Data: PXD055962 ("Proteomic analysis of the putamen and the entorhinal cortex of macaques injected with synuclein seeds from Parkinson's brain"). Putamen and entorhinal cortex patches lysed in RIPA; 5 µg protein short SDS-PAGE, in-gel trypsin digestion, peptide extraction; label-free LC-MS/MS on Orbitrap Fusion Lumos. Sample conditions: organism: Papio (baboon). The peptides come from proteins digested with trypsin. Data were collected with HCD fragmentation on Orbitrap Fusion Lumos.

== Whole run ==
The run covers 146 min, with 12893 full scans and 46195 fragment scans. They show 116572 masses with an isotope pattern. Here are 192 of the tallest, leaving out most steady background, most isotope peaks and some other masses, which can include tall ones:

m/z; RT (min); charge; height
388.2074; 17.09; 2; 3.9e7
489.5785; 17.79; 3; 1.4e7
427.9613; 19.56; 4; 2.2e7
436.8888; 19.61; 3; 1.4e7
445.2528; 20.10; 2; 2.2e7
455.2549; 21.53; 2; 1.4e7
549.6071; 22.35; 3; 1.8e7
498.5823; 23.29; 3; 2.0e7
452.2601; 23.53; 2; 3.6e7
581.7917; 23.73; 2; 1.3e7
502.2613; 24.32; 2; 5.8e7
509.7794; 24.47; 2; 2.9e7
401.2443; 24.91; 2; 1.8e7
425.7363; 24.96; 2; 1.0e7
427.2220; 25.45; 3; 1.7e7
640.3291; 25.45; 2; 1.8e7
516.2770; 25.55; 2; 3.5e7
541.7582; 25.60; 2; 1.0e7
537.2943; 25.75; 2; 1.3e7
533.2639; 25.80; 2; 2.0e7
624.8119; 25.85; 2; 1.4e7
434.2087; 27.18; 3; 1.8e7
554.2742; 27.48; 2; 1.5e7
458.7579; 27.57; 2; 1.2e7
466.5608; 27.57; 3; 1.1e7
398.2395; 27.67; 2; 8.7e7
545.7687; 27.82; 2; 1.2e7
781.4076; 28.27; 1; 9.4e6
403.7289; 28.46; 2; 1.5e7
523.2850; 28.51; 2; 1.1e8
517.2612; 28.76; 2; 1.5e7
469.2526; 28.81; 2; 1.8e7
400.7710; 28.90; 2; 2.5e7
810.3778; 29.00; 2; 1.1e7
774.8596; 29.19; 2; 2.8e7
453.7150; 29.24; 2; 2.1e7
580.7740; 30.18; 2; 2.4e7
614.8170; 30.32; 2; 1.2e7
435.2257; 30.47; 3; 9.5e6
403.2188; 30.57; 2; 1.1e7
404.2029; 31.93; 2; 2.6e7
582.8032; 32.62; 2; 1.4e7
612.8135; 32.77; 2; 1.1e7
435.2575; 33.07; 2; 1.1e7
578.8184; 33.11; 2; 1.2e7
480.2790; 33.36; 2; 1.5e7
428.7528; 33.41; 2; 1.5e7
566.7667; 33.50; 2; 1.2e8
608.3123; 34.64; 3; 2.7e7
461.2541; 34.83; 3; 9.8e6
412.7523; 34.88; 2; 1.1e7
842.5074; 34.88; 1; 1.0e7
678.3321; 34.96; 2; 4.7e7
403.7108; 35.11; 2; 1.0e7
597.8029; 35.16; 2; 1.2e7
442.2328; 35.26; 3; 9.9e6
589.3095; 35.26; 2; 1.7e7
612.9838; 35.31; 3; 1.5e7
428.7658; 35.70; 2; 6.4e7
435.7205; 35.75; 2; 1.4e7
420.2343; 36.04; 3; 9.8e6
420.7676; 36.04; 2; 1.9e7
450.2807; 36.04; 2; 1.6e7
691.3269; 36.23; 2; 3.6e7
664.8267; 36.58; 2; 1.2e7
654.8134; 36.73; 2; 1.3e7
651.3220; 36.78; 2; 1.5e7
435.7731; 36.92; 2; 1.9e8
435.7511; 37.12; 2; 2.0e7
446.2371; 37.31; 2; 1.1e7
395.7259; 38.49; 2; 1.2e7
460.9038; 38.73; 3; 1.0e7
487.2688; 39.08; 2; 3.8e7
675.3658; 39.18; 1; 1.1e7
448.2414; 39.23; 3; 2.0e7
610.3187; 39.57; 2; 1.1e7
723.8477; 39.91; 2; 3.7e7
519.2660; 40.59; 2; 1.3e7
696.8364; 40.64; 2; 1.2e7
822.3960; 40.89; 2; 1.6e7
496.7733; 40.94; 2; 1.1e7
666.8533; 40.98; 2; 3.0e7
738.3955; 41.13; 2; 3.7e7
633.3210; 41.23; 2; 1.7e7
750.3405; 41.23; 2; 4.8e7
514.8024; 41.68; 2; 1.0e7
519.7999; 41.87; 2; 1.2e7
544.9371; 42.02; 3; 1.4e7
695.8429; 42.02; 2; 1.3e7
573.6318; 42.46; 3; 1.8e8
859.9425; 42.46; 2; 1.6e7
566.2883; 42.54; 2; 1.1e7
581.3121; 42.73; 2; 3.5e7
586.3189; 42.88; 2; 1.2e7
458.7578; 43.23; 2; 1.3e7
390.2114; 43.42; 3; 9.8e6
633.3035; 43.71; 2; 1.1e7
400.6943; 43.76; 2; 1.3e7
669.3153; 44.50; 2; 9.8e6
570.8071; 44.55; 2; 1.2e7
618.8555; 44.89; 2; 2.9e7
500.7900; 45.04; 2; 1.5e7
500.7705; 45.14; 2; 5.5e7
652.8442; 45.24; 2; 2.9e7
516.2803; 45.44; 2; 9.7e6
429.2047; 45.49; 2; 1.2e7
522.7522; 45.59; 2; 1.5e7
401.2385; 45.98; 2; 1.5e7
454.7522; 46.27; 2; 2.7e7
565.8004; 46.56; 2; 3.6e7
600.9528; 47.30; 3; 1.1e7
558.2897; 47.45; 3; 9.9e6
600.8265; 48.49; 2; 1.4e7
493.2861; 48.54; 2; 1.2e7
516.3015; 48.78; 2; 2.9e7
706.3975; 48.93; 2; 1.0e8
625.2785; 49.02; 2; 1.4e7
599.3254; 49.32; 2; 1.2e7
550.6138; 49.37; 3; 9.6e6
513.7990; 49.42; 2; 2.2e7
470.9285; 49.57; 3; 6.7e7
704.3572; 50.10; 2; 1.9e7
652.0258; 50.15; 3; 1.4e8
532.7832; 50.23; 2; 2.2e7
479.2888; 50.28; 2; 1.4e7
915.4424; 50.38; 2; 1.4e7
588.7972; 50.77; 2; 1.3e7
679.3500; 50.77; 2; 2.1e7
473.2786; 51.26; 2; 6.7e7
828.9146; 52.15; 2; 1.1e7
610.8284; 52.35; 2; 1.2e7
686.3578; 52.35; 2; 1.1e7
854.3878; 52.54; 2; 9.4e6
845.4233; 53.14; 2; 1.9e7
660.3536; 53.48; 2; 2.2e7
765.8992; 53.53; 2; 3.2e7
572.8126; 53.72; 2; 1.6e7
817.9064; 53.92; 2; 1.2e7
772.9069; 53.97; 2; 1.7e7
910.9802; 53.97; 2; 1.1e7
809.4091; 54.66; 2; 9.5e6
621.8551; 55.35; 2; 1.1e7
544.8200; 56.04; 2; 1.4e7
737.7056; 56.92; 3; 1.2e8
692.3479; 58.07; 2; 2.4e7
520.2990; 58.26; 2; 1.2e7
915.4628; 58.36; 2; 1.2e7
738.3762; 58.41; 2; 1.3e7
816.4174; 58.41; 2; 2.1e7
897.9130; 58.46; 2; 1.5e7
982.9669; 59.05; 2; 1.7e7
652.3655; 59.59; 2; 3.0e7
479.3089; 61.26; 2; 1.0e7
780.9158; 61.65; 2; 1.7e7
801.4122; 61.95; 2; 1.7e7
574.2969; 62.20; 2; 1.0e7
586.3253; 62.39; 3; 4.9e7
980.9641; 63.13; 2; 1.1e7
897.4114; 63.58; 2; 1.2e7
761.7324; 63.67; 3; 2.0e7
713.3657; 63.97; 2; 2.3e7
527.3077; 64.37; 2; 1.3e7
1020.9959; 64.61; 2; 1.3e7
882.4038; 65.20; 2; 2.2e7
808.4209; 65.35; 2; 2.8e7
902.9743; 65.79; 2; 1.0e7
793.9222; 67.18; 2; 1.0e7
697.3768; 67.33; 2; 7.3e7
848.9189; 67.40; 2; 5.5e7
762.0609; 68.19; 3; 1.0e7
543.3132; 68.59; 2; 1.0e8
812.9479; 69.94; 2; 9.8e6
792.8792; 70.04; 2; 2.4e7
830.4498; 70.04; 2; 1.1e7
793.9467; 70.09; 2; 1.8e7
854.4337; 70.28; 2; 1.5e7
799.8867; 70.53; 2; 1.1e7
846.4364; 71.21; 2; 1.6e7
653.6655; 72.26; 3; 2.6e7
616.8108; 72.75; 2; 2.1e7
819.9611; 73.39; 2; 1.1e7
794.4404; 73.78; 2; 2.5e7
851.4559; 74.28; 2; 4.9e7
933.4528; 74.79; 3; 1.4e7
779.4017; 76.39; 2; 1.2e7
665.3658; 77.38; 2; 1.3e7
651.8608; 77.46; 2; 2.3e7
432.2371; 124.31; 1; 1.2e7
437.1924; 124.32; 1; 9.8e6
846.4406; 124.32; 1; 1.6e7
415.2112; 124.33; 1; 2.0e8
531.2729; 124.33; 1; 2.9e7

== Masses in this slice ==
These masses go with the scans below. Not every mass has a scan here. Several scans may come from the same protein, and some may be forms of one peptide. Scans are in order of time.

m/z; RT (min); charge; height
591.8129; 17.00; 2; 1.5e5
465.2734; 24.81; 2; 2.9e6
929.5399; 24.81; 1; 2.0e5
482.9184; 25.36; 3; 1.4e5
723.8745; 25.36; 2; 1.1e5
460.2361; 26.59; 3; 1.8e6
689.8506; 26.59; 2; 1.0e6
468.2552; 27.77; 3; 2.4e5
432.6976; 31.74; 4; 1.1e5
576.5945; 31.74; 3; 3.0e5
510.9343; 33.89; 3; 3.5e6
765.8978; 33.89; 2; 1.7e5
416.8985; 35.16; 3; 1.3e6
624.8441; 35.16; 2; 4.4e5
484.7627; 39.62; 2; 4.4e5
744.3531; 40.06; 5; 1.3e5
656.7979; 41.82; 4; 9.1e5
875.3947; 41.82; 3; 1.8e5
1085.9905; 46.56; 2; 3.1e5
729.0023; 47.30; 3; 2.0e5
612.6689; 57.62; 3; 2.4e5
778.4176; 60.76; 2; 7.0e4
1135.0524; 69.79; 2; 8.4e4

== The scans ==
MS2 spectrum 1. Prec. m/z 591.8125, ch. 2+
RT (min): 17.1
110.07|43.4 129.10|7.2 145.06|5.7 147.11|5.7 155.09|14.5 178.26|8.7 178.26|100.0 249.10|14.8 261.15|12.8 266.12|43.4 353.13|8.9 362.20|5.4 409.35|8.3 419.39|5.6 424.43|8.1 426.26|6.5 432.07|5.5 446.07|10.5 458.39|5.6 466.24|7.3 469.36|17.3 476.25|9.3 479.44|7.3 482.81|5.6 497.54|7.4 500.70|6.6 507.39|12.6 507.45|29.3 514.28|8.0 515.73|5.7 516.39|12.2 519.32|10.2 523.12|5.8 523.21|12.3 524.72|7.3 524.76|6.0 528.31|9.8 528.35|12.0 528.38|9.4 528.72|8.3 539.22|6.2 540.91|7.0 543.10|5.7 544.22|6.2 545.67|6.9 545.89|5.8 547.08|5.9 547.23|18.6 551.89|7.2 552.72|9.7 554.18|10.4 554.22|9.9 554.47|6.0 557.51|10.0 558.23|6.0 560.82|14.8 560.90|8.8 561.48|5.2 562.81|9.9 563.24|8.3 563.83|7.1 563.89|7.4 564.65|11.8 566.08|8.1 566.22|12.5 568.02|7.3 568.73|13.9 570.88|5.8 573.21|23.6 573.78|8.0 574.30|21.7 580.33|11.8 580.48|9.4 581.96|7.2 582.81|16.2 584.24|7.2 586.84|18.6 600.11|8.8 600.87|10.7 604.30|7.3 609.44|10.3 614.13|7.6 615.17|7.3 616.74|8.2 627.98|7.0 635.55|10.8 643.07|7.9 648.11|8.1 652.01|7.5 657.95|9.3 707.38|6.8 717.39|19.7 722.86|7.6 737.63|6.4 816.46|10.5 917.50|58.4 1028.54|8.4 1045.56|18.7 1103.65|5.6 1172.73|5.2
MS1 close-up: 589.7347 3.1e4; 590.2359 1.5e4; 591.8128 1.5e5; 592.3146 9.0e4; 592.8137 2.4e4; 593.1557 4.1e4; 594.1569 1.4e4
First choice: HQTVLQNTGGK
P(correct): 99%
From: Serotransferrin (TF, A0A8I5MY54, Papio anubis)
Peak identities:
y1	147.11
y3	261.15
y4	362.20
y5	476.25
y6	604.30
y7	717.39
y8	816.46
y9	917.50
y10	1045.56
b2	266.12
b4	466.24
b6	707.38
y1-H2O	129.10
y10-NH3	1028.54
y10-H2O^2	514.28
b2-NH3	249.10
parent-H2O^2	582.81
imm. H	110.07

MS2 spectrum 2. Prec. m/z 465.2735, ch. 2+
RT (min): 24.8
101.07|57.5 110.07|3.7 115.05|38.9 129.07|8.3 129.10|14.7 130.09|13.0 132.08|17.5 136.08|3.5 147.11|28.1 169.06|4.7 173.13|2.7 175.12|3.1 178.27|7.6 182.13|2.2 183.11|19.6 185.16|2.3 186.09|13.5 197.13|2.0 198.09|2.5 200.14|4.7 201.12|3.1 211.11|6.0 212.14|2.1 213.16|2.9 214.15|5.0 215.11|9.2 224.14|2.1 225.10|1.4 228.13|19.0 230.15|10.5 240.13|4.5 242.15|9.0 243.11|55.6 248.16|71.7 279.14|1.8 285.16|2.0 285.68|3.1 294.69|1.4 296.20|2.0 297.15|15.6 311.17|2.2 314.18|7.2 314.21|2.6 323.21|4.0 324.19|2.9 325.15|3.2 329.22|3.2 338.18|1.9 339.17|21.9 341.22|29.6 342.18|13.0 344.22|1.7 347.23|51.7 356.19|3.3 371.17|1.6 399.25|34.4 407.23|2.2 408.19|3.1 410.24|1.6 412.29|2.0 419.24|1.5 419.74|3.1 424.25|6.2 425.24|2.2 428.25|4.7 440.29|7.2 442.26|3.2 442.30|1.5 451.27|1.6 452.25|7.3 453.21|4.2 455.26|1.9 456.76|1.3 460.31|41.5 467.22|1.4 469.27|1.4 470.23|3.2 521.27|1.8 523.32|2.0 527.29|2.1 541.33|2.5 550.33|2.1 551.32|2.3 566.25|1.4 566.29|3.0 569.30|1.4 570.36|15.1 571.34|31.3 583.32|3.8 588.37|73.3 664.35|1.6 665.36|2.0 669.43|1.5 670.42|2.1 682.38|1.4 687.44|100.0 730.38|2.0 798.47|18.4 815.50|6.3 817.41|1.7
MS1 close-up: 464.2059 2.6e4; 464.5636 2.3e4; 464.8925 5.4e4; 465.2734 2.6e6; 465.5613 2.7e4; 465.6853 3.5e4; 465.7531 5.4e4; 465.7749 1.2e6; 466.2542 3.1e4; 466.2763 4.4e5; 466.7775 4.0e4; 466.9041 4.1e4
First choice: GGQVQIVTK
P(correct): 99%
From: Microtubule-associated protein (MAP2, A0A8I5NUT6, Papio anubis)
Peak identities:
y1	147.11
y2	248.16
y3	347.23
y4	460.31
y5	588.37
y5^2	294.69
y6	687.44
y6^2	344.22
y7	815.50
b2	115.05
b3	243.11
b4	342.18
b5	470.23
b6	583.32
b7	682.38
y1-H2O	129.10
y1-NH3	130.09
y2-H2O	230.15
y3-H2O	329.22
y4-H2O	442.30
y5-H2O	570.36
y5-NH3	571.34
y5-H2O^2	285.68
y6-H2O	669.43
y6-NH3	670.42
y7-NH3	798.47
y7-H2O^2	399.25
y8-NH3^2	428.25
b3-H2O	225.10
b4-NH3	325.15
b5-NH3	453.21
b6-NH3	566.29
b7-NH3	665.36
a3	215.11
a4	314.18
parent-NH3^2	456.76
internal VT-CO	173.13
internal VT-H2O	183.11
internal IV-CO	185.16
internal GQ	186.09
internal QV-CO	200.14
internal VT	201.12
internal IV	213.16
internal QI-CO	214.15
internal QV	228.13
internal QI	242.15
internal GQV	285.16
internal IVT-H2O	296.20
internal IVT	314.21
internal VQI	341.22
internal QVQ	356.19
internal VQIV	440.29
internal QIVT	442.26
internal QVQI	469.27
imm. Q	101.07

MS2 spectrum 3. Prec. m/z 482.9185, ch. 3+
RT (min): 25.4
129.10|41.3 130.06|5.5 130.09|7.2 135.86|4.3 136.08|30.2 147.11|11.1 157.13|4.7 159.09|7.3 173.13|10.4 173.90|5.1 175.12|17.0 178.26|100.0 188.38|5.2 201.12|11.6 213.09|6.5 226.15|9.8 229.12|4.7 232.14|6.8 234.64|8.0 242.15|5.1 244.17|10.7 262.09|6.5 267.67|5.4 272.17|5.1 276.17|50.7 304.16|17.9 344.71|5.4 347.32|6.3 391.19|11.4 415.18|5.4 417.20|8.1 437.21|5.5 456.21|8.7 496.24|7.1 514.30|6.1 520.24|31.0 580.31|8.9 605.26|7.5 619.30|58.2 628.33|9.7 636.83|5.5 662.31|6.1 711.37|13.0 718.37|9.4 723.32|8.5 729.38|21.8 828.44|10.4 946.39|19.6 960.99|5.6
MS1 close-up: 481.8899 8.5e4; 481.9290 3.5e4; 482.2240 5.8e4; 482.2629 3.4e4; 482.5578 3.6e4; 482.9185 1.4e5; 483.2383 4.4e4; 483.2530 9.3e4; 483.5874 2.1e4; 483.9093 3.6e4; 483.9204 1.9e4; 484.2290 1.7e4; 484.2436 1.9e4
First choice: KSVPSETVVEDTR
P(correct): 99%
From: Microtubule-associated protein (MAP2, A0A8I5NUT6, Papio anubis)
Peak identities:
y1	175.12
y2	276.17
y3	391.19
y4	520.24
y5	619.30
y6	718.37
b6	628.33
b7	729.38
b8	828.44
b12^2	636.83
b7-H2O	711.37
internal PSET	415.18

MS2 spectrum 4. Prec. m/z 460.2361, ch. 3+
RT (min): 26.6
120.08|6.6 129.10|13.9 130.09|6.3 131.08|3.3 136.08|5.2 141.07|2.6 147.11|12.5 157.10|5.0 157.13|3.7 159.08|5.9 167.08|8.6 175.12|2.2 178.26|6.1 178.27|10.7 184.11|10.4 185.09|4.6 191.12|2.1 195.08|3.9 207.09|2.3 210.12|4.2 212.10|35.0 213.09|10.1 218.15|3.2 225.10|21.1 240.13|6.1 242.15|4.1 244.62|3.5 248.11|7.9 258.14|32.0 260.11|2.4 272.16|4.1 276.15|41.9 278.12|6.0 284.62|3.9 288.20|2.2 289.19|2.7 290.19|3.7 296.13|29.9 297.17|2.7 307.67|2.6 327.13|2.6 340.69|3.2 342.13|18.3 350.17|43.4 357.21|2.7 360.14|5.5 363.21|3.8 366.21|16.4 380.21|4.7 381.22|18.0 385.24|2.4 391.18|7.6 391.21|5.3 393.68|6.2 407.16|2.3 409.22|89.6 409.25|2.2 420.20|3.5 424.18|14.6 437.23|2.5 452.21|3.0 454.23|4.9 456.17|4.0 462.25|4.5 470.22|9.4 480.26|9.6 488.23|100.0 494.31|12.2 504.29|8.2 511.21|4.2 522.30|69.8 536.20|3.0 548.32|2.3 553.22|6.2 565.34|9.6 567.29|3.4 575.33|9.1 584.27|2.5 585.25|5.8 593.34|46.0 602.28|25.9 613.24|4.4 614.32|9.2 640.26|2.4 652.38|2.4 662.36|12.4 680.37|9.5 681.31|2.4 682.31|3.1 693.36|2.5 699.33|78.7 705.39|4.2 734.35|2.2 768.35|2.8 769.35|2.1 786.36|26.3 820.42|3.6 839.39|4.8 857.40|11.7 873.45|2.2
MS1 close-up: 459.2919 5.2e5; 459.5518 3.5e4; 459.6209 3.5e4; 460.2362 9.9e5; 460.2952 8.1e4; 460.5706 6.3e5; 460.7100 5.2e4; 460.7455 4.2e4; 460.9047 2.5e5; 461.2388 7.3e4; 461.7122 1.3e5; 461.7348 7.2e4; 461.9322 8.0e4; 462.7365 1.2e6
First choice: HSAILASPNPDEK
P(correct): 99%
From: Syntaxin-1A (STX1A, A0A096MXE1, Papio anubis)
Peak identities:
y1	147.11
y2	276.15
y3	391.18
y4	488.23
y4^2	244.62
y5	602.28
y6	699.33
y6^2	350.17
y7	786.36
y7^2	393.68
y8	857.40
b2	225.10
b3	296.13
b4	409.22
b5	522.30
b6	593.34
b6^2	297.17
b7	680.37
b7^2	340.69
y1-H2O	129.10
y1-NH3	130.09
y2-H2O	258.14
y4-H2O	470.22
y5-H2O	584.27
y5-NH3	585.25
y6-H2O	681.31
y6-NH3	682.31
y7-H2O	768.35
y8-H2O	839.39
y8-H2O^2	420.20
b2-H2O	207.09
b3-H2O	278.12
b4-H2O	391.21
b5-H2O	504.29
b6-H2O	575.33
b7-H2O	662.36
b8-H2O^2	380.21
b9-H2O	873.45
b9-H2O^2	437.23
a4	381.22
a5	494.31
a6	565.34
a7	652.38
parent-H2O^3	454.23
internal SA-CO	131.08
internal SA-H2O	141.07
internal SP-CO	157.10
internal SA	159.08
internal SP-H2O	167.08
internal PN-CO	184.11
internal SP	185.09
internal PN	212.10
internal PD	213.09
internal SAI	272.16
internal NPD	327.13
internal PDE	342.13
internal SAIL	385.24
internal PNPD	424.18
internal NPDE	456.17
internal PNPDE	553.22

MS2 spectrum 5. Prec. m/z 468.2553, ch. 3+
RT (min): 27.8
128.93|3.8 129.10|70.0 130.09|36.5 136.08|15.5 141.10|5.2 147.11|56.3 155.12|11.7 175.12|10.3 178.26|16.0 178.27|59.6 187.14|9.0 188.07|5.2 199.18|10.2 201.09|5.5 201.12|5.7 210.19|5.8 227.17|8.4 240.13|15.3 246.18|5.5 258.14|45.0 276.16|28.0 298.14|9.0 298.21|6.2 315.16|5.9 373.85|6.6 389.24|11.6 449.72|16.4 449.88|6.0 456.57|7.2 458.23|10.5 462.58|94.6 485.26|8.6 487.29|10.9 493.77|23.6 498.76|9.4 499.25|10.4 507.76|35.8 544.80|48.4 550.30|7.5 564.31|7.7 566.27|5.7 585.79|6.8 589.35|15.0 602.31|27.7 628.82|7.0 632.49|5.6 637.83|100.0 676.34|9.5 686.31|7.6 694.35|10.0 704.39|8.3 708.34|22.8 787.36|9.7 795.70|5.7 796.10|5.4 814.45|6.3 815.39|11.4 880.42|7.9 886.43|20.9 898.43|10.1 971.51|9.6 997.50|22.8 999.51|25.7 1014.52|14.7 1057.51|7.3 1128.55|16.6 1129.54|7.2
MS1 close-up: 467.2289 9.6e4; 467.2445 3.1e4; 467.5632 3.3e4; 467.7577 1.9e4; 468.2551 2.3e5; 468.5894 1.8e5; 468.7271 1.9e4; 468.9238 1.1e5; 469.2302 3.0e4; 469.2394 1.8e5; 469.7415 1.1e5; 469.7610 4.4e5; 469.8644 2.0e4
First choice: KAN[Deamidated]DRLDTVIEK
P(correct): 99%
From: Microtubule-associated protein (MAP2, A0A8I5NUT6, Papio anubis)
Peak identities:
y1	147.11
y2	276.16
y3	389.24
y5	589.35
y6	704.39
y8^2	487.29
y9^2	544.80
y10^2	602.31
y11^2	637.83
b3	315.16
b8^2	458.23
b9	1014.52
b9^2	507.76
b10^2	564.31
b11^2	628.82
y1-H2O	129.10
y1-NH3	130.09
y2-H2O	258.14
b3-NH3	298.14
b8-NH3	898.43
b8-NH3^2	449.72
b9-NH3	997.50
b9-H2O^2	498.76
b9-NH3^2	499.25
parent-NH3^3	462.58
internal TV	201.12

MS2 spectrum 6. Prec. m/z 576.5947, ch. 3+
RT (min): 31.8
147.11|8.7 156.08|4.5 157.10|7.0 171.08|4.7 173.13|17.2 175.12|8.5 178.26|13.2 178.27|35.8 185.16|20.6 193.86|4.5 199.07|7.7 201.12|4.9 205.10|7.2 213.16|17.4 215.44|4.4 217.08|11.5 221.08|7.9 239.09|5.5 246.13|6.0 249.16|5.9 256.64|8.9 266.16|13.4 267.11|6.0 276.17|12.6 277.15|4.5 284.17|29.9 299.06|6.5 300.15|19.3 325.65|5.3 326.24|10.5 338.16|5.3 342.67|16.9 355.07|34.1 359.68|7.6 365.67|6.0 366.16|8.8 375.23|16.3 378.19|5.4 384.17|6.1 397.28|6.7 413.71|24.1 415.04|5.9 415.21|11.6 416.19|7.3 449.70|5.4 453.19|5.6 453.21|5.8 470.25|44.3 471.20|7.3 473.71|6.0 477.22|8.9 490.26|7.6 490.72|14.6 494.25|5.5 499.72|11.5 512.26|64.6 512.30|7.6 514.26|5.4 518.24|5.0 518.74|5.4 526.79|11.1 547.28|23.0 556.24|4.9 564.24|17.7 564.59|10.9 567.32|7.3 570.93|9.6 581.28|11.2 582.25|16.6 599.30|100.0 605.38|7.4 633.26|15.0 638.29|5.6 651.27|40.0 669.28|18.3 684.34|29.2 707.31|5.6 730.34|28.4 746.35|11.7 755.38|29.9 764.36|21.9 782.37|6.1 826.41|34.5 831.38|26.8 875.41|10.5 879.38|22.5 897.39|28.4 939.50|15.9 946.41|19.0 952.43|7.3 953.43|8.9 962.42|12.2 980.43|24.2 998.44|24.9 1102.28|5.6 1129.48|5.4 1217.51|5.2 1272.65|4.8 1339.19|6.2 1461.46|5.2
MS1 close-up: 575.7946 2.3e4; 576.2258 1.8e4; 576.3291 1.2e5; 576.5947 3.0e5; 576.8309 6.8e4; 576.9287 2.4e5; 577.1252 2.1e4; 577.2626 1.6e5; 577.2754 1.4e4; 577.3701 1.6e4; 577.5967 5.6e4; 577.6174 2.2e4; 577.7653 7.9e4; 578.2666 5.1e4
First choice: ESVHESIDTMSPMHK
P(correct): 99%
From: Microtubule-associated protein (MAP2, A0A8I5NUT6, Papio anubis)
Peak identities:
y1	147.11
y2	284.17
y3	415.21
y4	512.26
y4^2	256.64
y5	599.30
y5^2	300.15
y6	730.34
y6^2	365.67
y7	831.38
y7^2	416.19
y8	946.41
y8^2	473.71
y11^2	638.29
b2	217.08
b4	453.21
b5	582.25
b6	669.28
b7	782.37
b8	897.39
b9	998.44
b9^2	499.72
b10	1129.48
y2-H2O	266.16
y4-H2O	494.25
y5-H2O	581.28
b2-H2O	199.07
b5-H2O	564.24
b6-H2O	651.27
b7-H2O	764.36
b8-H2O	879.38
b9-H2O	980.43
b9-H2O^2	490.72
b10-H2O^2	556.24
internal SI-CO	173.13
internal SI	201.12
internal HE	267.11
internal PMH	366.16
internal SPMH	453.19

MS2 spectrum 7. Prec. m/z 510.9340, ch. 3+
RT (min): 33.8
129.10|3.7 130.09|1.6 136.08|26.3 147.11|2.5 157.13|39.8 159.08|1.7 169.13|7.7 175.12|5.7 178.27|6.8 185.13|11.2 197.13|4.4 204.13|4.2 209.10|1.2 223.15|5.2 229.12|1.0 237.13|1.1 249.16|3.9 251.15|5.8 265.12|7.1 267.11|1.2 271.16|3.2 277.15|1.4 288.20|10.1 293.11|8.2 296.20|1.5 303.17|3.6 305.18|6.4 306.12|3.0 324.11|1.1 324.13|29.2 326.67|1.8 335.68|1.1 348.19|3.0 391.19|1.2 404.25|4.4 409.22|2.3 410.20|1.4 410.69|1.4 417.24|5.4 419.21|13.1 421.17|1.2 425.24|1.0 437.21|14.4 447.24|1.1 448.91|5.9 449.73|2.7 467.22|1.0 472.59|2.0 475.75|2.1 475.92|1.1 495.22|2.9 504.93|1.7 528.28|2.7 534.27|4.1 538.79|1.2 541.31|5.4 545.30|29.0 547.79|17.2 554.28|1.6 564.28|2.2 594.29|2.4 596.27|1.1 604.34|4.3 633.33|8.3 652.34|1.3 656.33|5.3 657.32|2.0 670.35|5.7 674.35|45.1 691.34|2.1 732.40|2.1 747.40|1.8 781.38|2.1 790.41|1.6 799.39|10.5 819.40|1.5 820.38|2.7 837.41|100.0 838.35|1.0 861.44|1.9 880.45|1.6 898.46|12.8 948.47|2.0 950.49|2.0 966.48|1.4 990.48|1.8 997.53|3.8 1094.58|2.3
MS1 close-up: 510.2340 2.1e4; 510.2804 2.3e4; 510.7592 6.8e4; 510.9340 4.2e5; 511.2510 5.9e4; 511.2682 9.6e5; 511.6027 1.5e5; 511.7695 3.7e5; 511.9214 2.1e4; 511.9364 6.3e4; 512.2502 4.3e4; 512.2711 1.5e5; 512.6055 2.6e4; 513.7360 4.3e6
First choice: DAHIPVVEEHVTGK
P(correct): 99%
From: Microtubule-associated protein (MAP2, A0A8I5NUT6, Papio anubis)
Peak identities:
y1	147.11
y2	204.13
y3	305.18
y4	404.25
y5	541.31
y5^2	271.16
y6	670.35
y6^2	335.68
y7	799.39
y8	898.46
y8^2	449.73
y9	997.53
y10	1094.58
y10^2	547.79
y11^2	604.34
y12^3	448.91
y13^3	472.59
b3	324.13
b4	437.21
b5	534.27
b6	633.33
b7	732.40
b8	861.44
b9	990.48
b10^2	564.28
y1-H2O	129.10
y1-NH3	130.09
y6-H2O	652.34
y6-H2O^2	326.67
y7-H2O	781.38
y7-H2O^2	391.19
y8-H2O	880.45
y10-H2O^2	538.79
b3-H2O	306.12
a2	159.08
a4	409.22
parent-H2O^3	504.93
internal PVV	296.20
internal PVVE	425.24
internal EHVT	467.22
internal VEEH	495.22
internal PVVEE	554.28
internal PVVEEH	691.34
Looks chimeric with: ALYEQEIR [z=2] - y1 175.12, b2 185.13, y2 288.20, b3 348.19, y3 417.24, y4 545.30, y5 674.35, y6 837.41, y7 950.49

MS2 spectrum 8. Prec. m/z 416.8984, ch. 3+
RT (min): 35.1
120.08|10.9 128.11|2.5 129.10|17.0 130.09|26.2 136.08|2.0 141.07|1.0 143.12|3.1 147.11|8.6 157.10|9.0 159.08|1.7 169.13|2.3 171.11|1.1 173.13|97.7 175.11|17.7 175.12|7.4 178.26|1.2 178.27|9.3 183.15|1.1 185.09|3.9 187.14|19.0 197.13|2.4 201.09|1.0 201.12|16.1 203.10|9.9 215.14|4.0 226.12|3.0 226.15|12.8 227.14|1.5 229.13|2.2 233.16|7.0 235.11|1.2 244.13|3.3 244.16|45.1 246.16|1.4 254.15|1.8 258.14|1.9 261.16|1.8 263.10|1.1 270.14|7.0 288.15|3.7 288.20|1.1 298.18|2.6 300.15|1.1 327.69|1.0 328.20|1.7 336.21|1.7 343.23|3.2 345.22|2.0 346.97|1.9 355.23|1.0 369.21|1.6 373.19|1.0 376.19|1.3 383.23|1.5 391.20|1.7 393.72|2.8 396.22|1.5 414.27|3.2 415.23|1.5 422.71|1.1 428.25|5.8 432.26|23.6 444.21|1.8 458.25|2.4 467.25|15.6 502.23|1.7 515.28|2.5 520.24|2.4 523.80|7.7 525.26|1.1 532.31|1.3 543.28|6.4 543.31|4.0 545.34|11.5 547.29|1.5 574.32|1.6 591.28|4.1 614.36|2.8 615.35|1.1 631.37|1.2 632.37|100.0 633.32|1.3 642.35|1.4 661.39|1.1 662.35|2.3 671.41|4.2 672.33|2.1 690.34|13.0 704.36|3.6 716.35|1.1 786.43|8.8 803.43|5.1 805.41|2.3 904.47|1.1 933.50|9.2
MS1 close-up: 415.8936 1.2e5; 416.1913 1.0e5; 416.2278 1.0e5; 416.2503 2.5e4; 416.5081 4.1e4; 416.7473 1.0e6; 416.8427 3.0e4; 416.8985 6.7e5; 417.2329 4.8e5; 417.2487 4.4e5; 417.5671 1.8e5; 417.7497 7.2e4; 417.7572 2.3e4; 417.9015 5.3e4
First choice: TTIFDKEAVPK
P(correct): 99%
From: Microtubule-associated protein (MAP2, A0A8I5NUT6, Papio anubis)
Peak identities:
y1	147.11
y2	244.16
y3	343.23
y4	414.27
y5	543.31
y6	671.41
y6^2	336.21
y7	786.43
y7^2	393.72
y8	933.50
y8^2	467.25
y9^2	523.80
y10^2	574.32
b2	203.10
y1-H2O	129.10
y1-NH3	130.09
y2-H2O	226.15
y2-NH3	227.14
y6-NH3^2	327.69
y8-H2O^2	458.25
y9-NH3^2	515.28
b2-H2O	185.09
b3-H2O	298.18
b10-NH3^2	543.28
a2	175.11
internal EAV	300.15
internal IFD	376.19
internal FDK	391.20
internal KEAV	428.25
internal DKEA	444.21
internal FDKE	520.24
imm. F	120.08

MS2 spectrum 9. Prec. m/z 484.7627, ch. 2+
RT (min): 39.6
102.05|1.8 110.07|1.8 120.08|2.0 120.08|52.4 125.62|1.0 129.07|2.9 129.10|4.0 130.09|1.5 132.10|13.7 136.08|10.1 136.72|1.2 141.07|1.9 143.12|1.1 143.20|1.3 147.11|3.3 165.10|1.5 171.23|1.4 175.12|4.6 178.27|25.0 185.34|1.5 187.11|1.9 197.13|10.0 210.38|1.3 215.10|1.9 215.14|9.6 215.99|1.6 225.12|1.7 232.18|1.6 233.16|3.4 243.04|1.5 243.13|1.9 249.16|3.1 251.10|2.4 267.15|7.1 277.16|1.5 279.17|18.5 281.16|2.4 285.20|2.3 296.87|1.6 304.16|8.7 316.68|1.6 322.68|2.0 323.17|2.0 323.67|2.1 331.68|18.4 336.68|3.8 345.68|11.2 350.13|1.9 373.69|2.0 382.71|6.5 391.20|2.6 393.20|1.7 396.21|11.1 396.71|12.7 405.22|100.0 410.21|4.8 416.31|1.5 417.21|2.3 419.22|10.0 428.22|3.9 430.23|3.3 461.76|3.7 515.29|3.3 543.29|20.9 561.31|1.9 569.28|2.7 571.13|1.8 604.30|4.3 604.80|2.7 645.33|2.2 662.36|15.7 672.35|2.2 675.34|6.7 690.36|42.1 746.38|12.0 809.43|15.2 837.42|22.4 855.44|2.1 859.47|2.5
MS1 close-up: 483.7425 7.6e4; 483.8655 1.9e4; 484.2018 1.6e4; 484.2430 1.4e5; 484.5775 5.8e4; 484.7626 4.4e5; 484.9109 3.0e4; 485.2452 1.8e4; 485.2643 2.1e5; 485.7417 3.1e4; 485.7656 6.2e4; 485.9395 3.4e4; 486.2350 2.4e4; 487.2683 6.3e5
First choice: RKEEFFI
P(correct): 75%
Runners-up: anything else, probability 25%
From: Cell adhesion molecule 4 (CADM4, A0A0A0MWN3, Papio anubis), if the peptide is right
Peak identities:
y1	132.10
y2	279.17
b2	285.20
b4	543.29
b5	690.36
b5^2	345.68
b6	837.42
b6^2	419.22
b5-H2O	672.35
b5-H2O^2	336.68
b6-H2O^2	410.21
a4	515.29
a5	662.36
a6	809.43
imm. E	102.05
imm. F	120.08

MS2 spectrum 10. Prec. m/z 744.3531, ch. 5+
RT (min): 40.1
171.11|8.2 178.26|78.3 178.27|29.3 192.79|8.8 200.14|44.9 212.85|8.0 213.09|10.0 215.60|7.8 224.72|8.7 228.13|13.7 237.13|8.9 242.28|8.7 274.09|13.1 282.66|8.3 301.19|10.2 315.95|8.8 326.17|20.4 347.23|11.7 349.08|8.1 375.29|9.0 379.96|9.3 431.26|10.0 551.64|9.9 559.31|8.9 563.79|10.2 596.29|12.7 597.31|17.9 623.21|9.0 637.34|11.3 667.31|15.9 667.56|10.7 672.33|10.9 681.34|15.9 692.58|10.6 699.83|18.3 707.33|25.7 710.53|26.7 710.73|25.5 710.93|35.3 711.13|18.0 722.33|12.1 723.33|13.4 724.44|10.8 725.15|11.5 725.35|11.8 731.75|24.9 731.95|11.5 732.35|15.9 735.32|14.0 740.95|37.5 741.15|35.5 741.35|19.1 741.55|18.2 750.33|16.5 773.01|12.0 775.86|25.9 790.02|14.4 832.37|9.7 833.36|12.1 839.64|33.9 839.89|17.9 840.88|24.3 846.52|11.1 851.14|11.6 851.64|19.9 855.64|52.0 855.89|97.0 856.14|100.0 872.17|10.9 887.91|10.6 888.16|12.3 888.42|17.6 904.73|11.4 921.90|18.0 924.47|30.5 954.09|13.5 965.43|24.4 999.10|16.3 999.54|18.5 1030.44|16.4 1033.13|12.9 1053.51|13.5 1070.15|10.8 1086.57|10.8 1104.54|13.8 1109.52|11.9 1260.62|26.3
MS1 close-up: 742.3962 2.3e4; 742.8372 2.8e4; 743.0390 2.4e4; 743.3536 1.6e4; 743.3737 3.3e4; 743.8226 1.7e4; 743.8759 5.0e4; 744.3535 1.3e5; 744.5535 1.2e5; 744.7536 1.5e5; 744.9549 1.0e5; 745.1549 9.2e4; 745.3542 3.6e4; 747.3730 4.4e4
First choice: VAKPDLVHQEAVDKEESYESSGEHESLTM[Oxidation]ESLK
P(correct): 90%
From: Microtubule-associated protein (MAP2, A0A8I5NUT6, Papio anubis)
Peak identities:
y3	347.23
y8	924.47
y9	1053.51
y14^2	775.86
y16^2	921.90
y17^2	965.43
y26^3	999.10
b2	171.11
b10^2	559.31
y6-NH3	707.33
y13-H2O^2	723.33
parent-NH3^5	740.95
parent-NH3^5 13C	741.15
parent-NH3^5 13C2	741.35
parent-NH3^5 13C3	741.55

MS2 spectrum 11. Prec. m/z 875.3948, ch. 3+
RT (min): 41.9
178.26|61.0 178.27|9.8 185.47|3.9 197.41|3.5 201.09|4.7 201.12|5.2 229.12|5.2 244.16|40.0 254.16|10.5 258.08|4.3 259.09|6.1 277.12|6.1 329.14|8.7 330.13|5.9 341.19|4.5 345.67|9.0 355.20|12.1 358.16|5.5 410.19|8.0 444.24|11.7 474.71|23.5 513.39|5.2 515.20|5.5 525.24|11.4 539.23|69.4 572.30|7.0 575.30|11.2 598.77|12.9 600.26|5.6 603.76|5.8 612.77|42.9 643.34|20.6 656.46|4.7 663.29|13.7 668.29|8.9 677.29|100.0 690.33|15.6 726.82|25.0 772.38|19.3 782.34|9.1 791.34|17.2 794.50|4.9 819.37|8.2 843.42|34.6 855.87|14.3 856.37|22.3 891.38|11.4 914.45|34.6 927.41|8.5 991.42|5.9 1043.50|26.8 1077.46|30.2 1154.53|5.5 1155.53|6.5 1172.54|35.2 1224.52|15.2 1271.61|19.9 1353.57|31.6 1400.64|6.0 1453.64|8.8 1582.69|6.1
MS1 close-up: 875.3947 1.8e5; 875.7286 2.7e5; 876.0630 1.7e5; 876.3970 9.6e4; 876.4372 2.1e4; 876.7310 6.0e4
First choice: RPSPHDEEEFEVEEAAEAQAEPK
P(correct): 99%
From: Microtubule-associated protein (MAP2, A0A8I5NUT6, Papio anubis)
Peak identities:
y2	244.16
y4	444.24
y5	572.30
y6	643.34
y7	772.38
y8	843.42
y9	914.45
y10	1043.50
y11	1172.54
y12	1271.61
y13	1400.64
b2	254.16
b3	341.19
b5	575.30
b6	690.33
b6^2	345.67
b7	819.37
b7^2	410.19
b8^2	474.71
b9	1077.46
b9^2	539.23
b10	1224.52
b10^2	612.77
b11	1353.57
b11^2	677.29
b12^2	726.82
b13^2	791.34
b14^2	855.87
b15^2	891.38
b17^2	991.42
y3-H2O	355.20
y11-H2O	1154.53
b10-H2O^2	603.76
b11-H2O^2	668.29
b13-H2O^2	782.34
internal EA	201.09
internal EV-CO	201.12
internal EV	229.12
internal EE	259.09
internal EF	277.12
internal EAQ	329.14
internal EEA	330.13
internal EVE	358.16
b14^2 13C	856.37
y11-H2O 13C	1155.53

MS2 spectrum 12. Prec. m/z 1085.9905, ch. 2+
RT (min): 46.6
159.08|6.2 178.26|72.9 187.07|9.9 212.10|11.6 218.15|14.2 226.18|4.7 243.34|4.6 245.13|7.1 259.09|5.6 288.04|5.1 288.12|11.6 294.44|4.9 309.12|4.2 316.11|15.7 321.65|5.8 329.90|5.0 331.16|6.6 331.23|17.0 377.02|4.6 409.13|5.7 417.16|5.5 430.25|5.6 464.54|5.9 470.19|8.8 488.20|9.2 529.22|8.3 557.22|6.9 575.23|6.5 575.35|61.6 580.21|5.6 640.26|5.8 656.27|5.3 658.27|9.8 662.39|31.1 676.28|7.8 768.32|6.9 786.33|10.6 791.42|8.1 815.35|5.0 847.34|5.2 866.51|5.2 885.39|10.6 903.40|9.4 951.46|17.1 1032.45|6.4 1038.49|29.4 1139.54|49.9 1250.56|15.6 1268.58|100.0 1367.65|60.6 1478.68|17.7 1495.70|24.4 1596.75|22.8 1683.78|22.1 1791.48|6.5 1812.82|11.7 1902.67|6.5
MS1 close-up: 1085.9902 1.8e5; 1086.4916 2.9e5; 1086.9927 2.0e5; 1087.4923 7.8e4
First choice: ATGEESTQVETSC[Carbamidomethyl]ESPFLAK
P(correct): 99%
From: Microtubule-associated protein (MAP2, A0A8I5NUT6, Papio anubis)
Peak identities:
y2	218.15
y3	331.23
y5	575.35
y6	662.39
y7	791.42
y8	951.46
y9	1038.49
y10	1139.54
y11	1268.58
y12	1367.65
y13	1495.70
y14	1596.75
y15	1683.78
y16	1812.82
b5	488.20
b6	575.23
b7	676.28
b9	903.40
b10	1032.45
y11-H2O	1250.56
y13-NH3	1478.68
b3-H2O	212.10
b5-H2O	470.19
b6-H2O	557.22
b7-H2O	658.27
b8-H2O	786.33
b9-H2O	885.39
internal TG	159.08
internal GE	187.07
internal PF	245.13
internal EE	259.09
internal TGE	288.12
internal GEE	316.11
internal TGEE	417.16

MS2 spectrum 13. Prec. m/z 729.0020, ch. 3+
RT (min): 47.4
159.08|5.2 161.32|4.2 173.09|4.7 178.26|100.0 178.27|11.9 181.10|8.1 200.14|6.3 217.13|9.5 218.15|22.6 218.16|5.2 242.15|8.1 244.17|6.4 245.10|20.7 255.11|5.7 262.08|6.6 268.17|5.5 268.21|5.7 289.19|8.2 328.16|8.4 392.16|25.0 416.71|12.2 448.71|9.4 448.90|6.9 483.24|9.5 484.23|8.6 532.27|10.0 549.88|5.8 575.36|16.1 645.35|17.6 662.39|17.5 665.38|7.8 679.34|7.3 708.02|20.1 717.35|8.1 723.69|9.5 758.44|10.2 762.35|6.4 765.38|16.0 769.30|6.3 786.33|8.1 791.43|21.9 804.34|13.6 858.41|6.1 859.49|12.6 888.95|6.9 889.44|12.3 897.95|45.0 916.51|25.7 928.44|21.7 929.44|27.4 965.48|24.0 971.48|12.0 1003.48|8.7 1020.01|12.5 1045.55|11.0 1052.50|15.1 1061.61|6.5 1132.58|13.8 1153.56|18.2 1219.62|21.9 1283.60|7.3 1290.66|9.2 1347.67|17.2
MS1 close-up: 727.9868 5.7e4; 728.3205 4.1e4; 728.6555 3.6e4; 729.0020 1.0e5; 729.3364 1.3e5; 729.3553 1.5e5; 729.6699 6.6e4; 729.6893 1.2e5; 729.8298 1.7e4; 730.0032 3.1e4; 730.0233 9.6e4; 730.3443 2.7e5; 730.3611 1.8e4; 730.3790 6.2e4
First choice: ATGEESTQVETSC[Propionamide]ESPFLAK
P(correct): 40%
Runners-up: anything else, probability 60%
From: Microtubule-associated protein (MAP2, A0A8I5NUT6, Papio anubis), if the peptide is right
Peak identities:
y2	218.15
y5	575.36
y6	662.39
y7	791.43
y8	965.48
y8^2	483.24
y9	1052.50
y10	1153.56
b2	173.09
b8	804.34
y2-H2O	200.14
y6-NH3	645.35
b8-H2O	786.33

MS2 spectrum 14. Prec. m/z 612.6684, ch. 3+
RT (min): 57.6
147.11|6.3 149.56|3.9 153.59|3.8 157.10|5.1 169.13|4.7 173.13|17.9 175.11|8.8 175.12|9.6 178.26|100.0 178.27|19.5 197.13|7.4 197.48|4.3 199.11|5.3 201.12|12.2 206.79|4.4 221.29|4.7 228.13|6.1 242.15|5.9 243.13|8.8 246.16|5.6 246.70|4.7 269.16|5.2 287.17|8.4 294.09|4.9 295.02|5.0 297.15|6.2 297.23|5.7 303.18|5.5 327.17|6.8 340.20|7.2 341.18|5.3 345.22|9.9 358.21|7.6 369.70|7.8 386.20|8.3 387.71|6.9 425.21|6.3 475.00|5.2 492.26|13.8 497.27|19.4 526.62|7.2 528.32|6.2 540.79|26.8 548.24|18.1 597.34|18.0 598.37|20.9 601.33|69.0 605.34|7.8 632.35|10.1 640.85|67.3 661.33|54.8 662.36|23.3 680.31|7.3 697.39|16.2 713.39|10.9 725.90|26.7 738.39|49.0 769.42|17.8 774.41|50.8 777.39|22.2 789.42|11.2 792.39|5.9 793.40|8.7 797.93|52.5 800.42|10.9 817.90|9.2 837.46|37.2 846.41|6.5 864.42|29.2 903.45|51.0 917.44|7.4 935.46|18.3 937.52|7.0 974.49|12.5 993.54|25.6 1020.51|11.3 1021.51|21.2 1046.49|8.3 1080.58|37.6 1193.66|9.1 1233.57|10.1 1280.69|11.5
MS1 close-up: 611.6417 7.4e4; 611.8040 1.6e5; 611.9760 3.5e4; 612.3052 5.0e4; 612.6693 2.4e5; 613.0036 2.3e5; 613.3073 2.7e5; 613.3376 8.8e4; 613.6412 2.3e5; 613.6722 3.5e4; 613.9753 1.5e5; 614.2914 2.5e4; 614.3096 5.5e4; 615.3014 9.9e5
First choice: AGLGSGLSLSGVVHPELSR
P(correct): 99%
From: Very long-chain specific acyl-CoA dehydrogenase, mitochondrial (ACADVL, A0A096P2M9, Papio anubis)
Peak identities:
y1	175.12
y5	601.33
y6	738.39
y6^2	369.70
y7	837.46
y9	993.54
y9^2	497.27
y10	1080.58
y10^2	540.79
y11	1193.66
y11^2	597.34
y12	1280.69
y12^2	640.85
y13^2	697.39
y14^2	725.90
y15^2	769.42
y16^2	797.93
b3	242.15
b5	386.20
y3-NH3	358.21
b6-H2O	425.21
internal GV	157.10
internal LS-CO	173.13
internal LS	201.12
internal GLG	228.13
internal EL	243.13

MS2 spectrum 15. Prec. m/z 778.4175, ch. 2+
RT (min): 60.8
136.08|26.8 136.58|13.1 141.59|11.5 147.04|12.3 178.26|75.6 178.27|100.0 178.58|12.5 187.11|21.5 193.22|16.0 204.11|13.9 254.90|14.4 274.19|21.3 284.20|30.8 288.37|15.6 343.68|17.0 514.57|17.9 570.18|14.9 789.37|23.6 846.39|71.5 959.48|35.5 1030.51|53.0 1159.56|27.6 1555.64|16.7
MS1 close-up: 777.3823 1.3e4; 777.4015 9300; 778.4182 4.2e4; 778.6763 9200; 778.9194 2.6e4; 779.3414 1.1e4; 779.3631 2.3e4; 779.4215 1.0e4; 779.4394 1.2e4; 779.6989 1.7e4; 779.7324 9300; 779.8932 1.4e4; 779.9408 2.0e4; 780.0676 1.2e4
First choice: AVLLEALGSPSEDVR
P(correct): 99%
From: a variant or close relative of Cullin associated and neddylation dissociated 1 (CAND1, A0A096MU71, Papio anubis)
Peak identities:
y2	274.19
y7	789.37
y8	846.39
y9	959.48
y10	1030.51
y11	1159.56
b3	284.20

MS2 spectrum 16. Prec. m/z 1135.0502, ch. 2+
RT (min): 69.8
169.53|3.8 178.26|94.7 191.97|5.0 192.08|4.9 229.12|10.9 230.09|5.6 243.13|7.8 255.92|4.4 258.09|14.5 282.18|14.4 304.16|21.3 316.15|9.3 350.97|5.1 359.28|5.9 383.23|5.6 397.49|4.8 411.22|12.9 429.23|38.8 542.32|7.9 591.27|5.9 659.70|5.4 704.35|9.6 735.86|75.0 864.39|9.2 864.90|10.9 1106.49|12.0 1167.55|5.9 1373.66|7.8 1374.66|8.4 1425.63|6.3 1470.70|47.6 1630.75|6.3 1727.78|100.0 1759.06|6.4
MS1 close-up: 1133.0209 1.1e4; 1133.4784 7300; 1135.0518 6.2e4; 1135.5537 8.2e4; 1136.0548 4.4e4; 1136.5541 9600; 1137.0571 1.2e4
First choice: LSVEIPC[Carbamidomethyl]PPAVSEADLATDER
P(correct): 90%
From: Microtubule-associated protein (MAP2, A0A8I5NUT6, Papio anubis)
Peak identities:
y2	304.16
y5	591.27
y6	704.35
y10	1106.49
y13	1373.66
y14	1470.70
y14^2	735.86
y15	1630.75
y16	1727.78
y16^2	864.39
b4	429.23
b5	542.32
b3-H2O	282.18
b4-H2O	411.22
internal VE	229.12
internal PC[Carbamidomethyl]-CO	230.09
internal EI	243.13
internal PC[Carbamidomethyl]	258.09
internal SVE	316.15
y16^2 13C	864.90
y13 13C	1374.66

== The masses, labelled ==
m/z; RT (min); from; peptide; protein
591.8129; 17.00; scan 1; HQTVLQNTGGK; Serotransferrin (A0A8I5MY54)
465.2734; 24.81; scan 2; GGQVQIVTK; MAP2
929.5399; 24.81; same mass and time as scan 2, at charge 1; GGQVQIVTK; MAP2
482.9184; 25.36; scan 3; KSVPSETVVEDTR; MAP2
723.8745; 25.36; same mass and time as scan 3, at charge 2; KSVPSETVVEDTR; MAP2
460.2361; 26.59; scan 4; HSAILASPNPDEK; STX1A
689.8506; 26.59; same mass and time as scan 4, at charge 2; HSAILASPNPDEK; STX1A
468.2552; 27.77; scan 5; KAN[Deamidated]DRLDTVIEK; MAP2
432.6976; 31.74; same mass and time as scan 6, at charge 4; ESVHESIDTMSPMHK; MAP2
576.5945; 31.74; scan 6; ESVHESIDTMSPMHK; MAP2
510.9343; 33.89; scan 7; DAHIPVVEEHVTGK; MAP2
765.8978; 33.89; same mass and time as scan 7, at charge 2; DAHIPVVEEHVTGK; MAP2
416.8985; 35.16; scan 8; TTIFDKEAVPK; MAP2
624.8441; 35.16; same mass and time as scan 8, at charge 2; TTIFDKEAVPK; MAP2
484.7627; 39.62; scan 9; RKEEFFI (uncertain); CADM4, if the peptide is right
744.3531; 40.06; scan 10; VAKPDLVHQEAVDKEESYESSGEHESLTM[Oxidation]ESLK; MAP2
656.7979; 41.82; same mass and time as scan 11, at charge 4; RPSPHDEEEFEVEEAAEAQAEPK; MAP2
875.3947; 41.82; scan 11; RPSPHDEEEFEVEEAAEAQAEPK; MAP2
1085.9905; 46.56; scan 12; ATGEESTQVETSC[Carbamidomethyl]ESPFLAK; MAP2
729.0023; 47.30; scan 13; ATGEESTQVETSC[Propionamide]ESPFLAK (only a guess); MAP2, if the peptide is right
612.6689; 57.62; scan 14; AGLGSGLSLSGVVHPELSR; ACADVL
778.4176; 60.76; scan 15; AVLLEALGSPSEDVR; a variant or close relative of CAND1
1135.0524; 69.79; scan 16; LSVEIPC[Carbamidomethyl]PPAVSEADLATDER; MAP2

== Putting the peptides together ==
- Scans 2, 3, 5, 6, 7, 8, 10, 11, 12 and 16: 10 peptides of Microtubule-associated protein (MAP2, A0A8I5NUT6, Papio anubis). These scans cover residues 475-488, 530-540, 682-696, 856-875, 914-926, 1037-1048, 1196-1228, 1251-1271, 1404-1426 and 1828-1836 of its 1994 residues. Scan 13 may belong here too.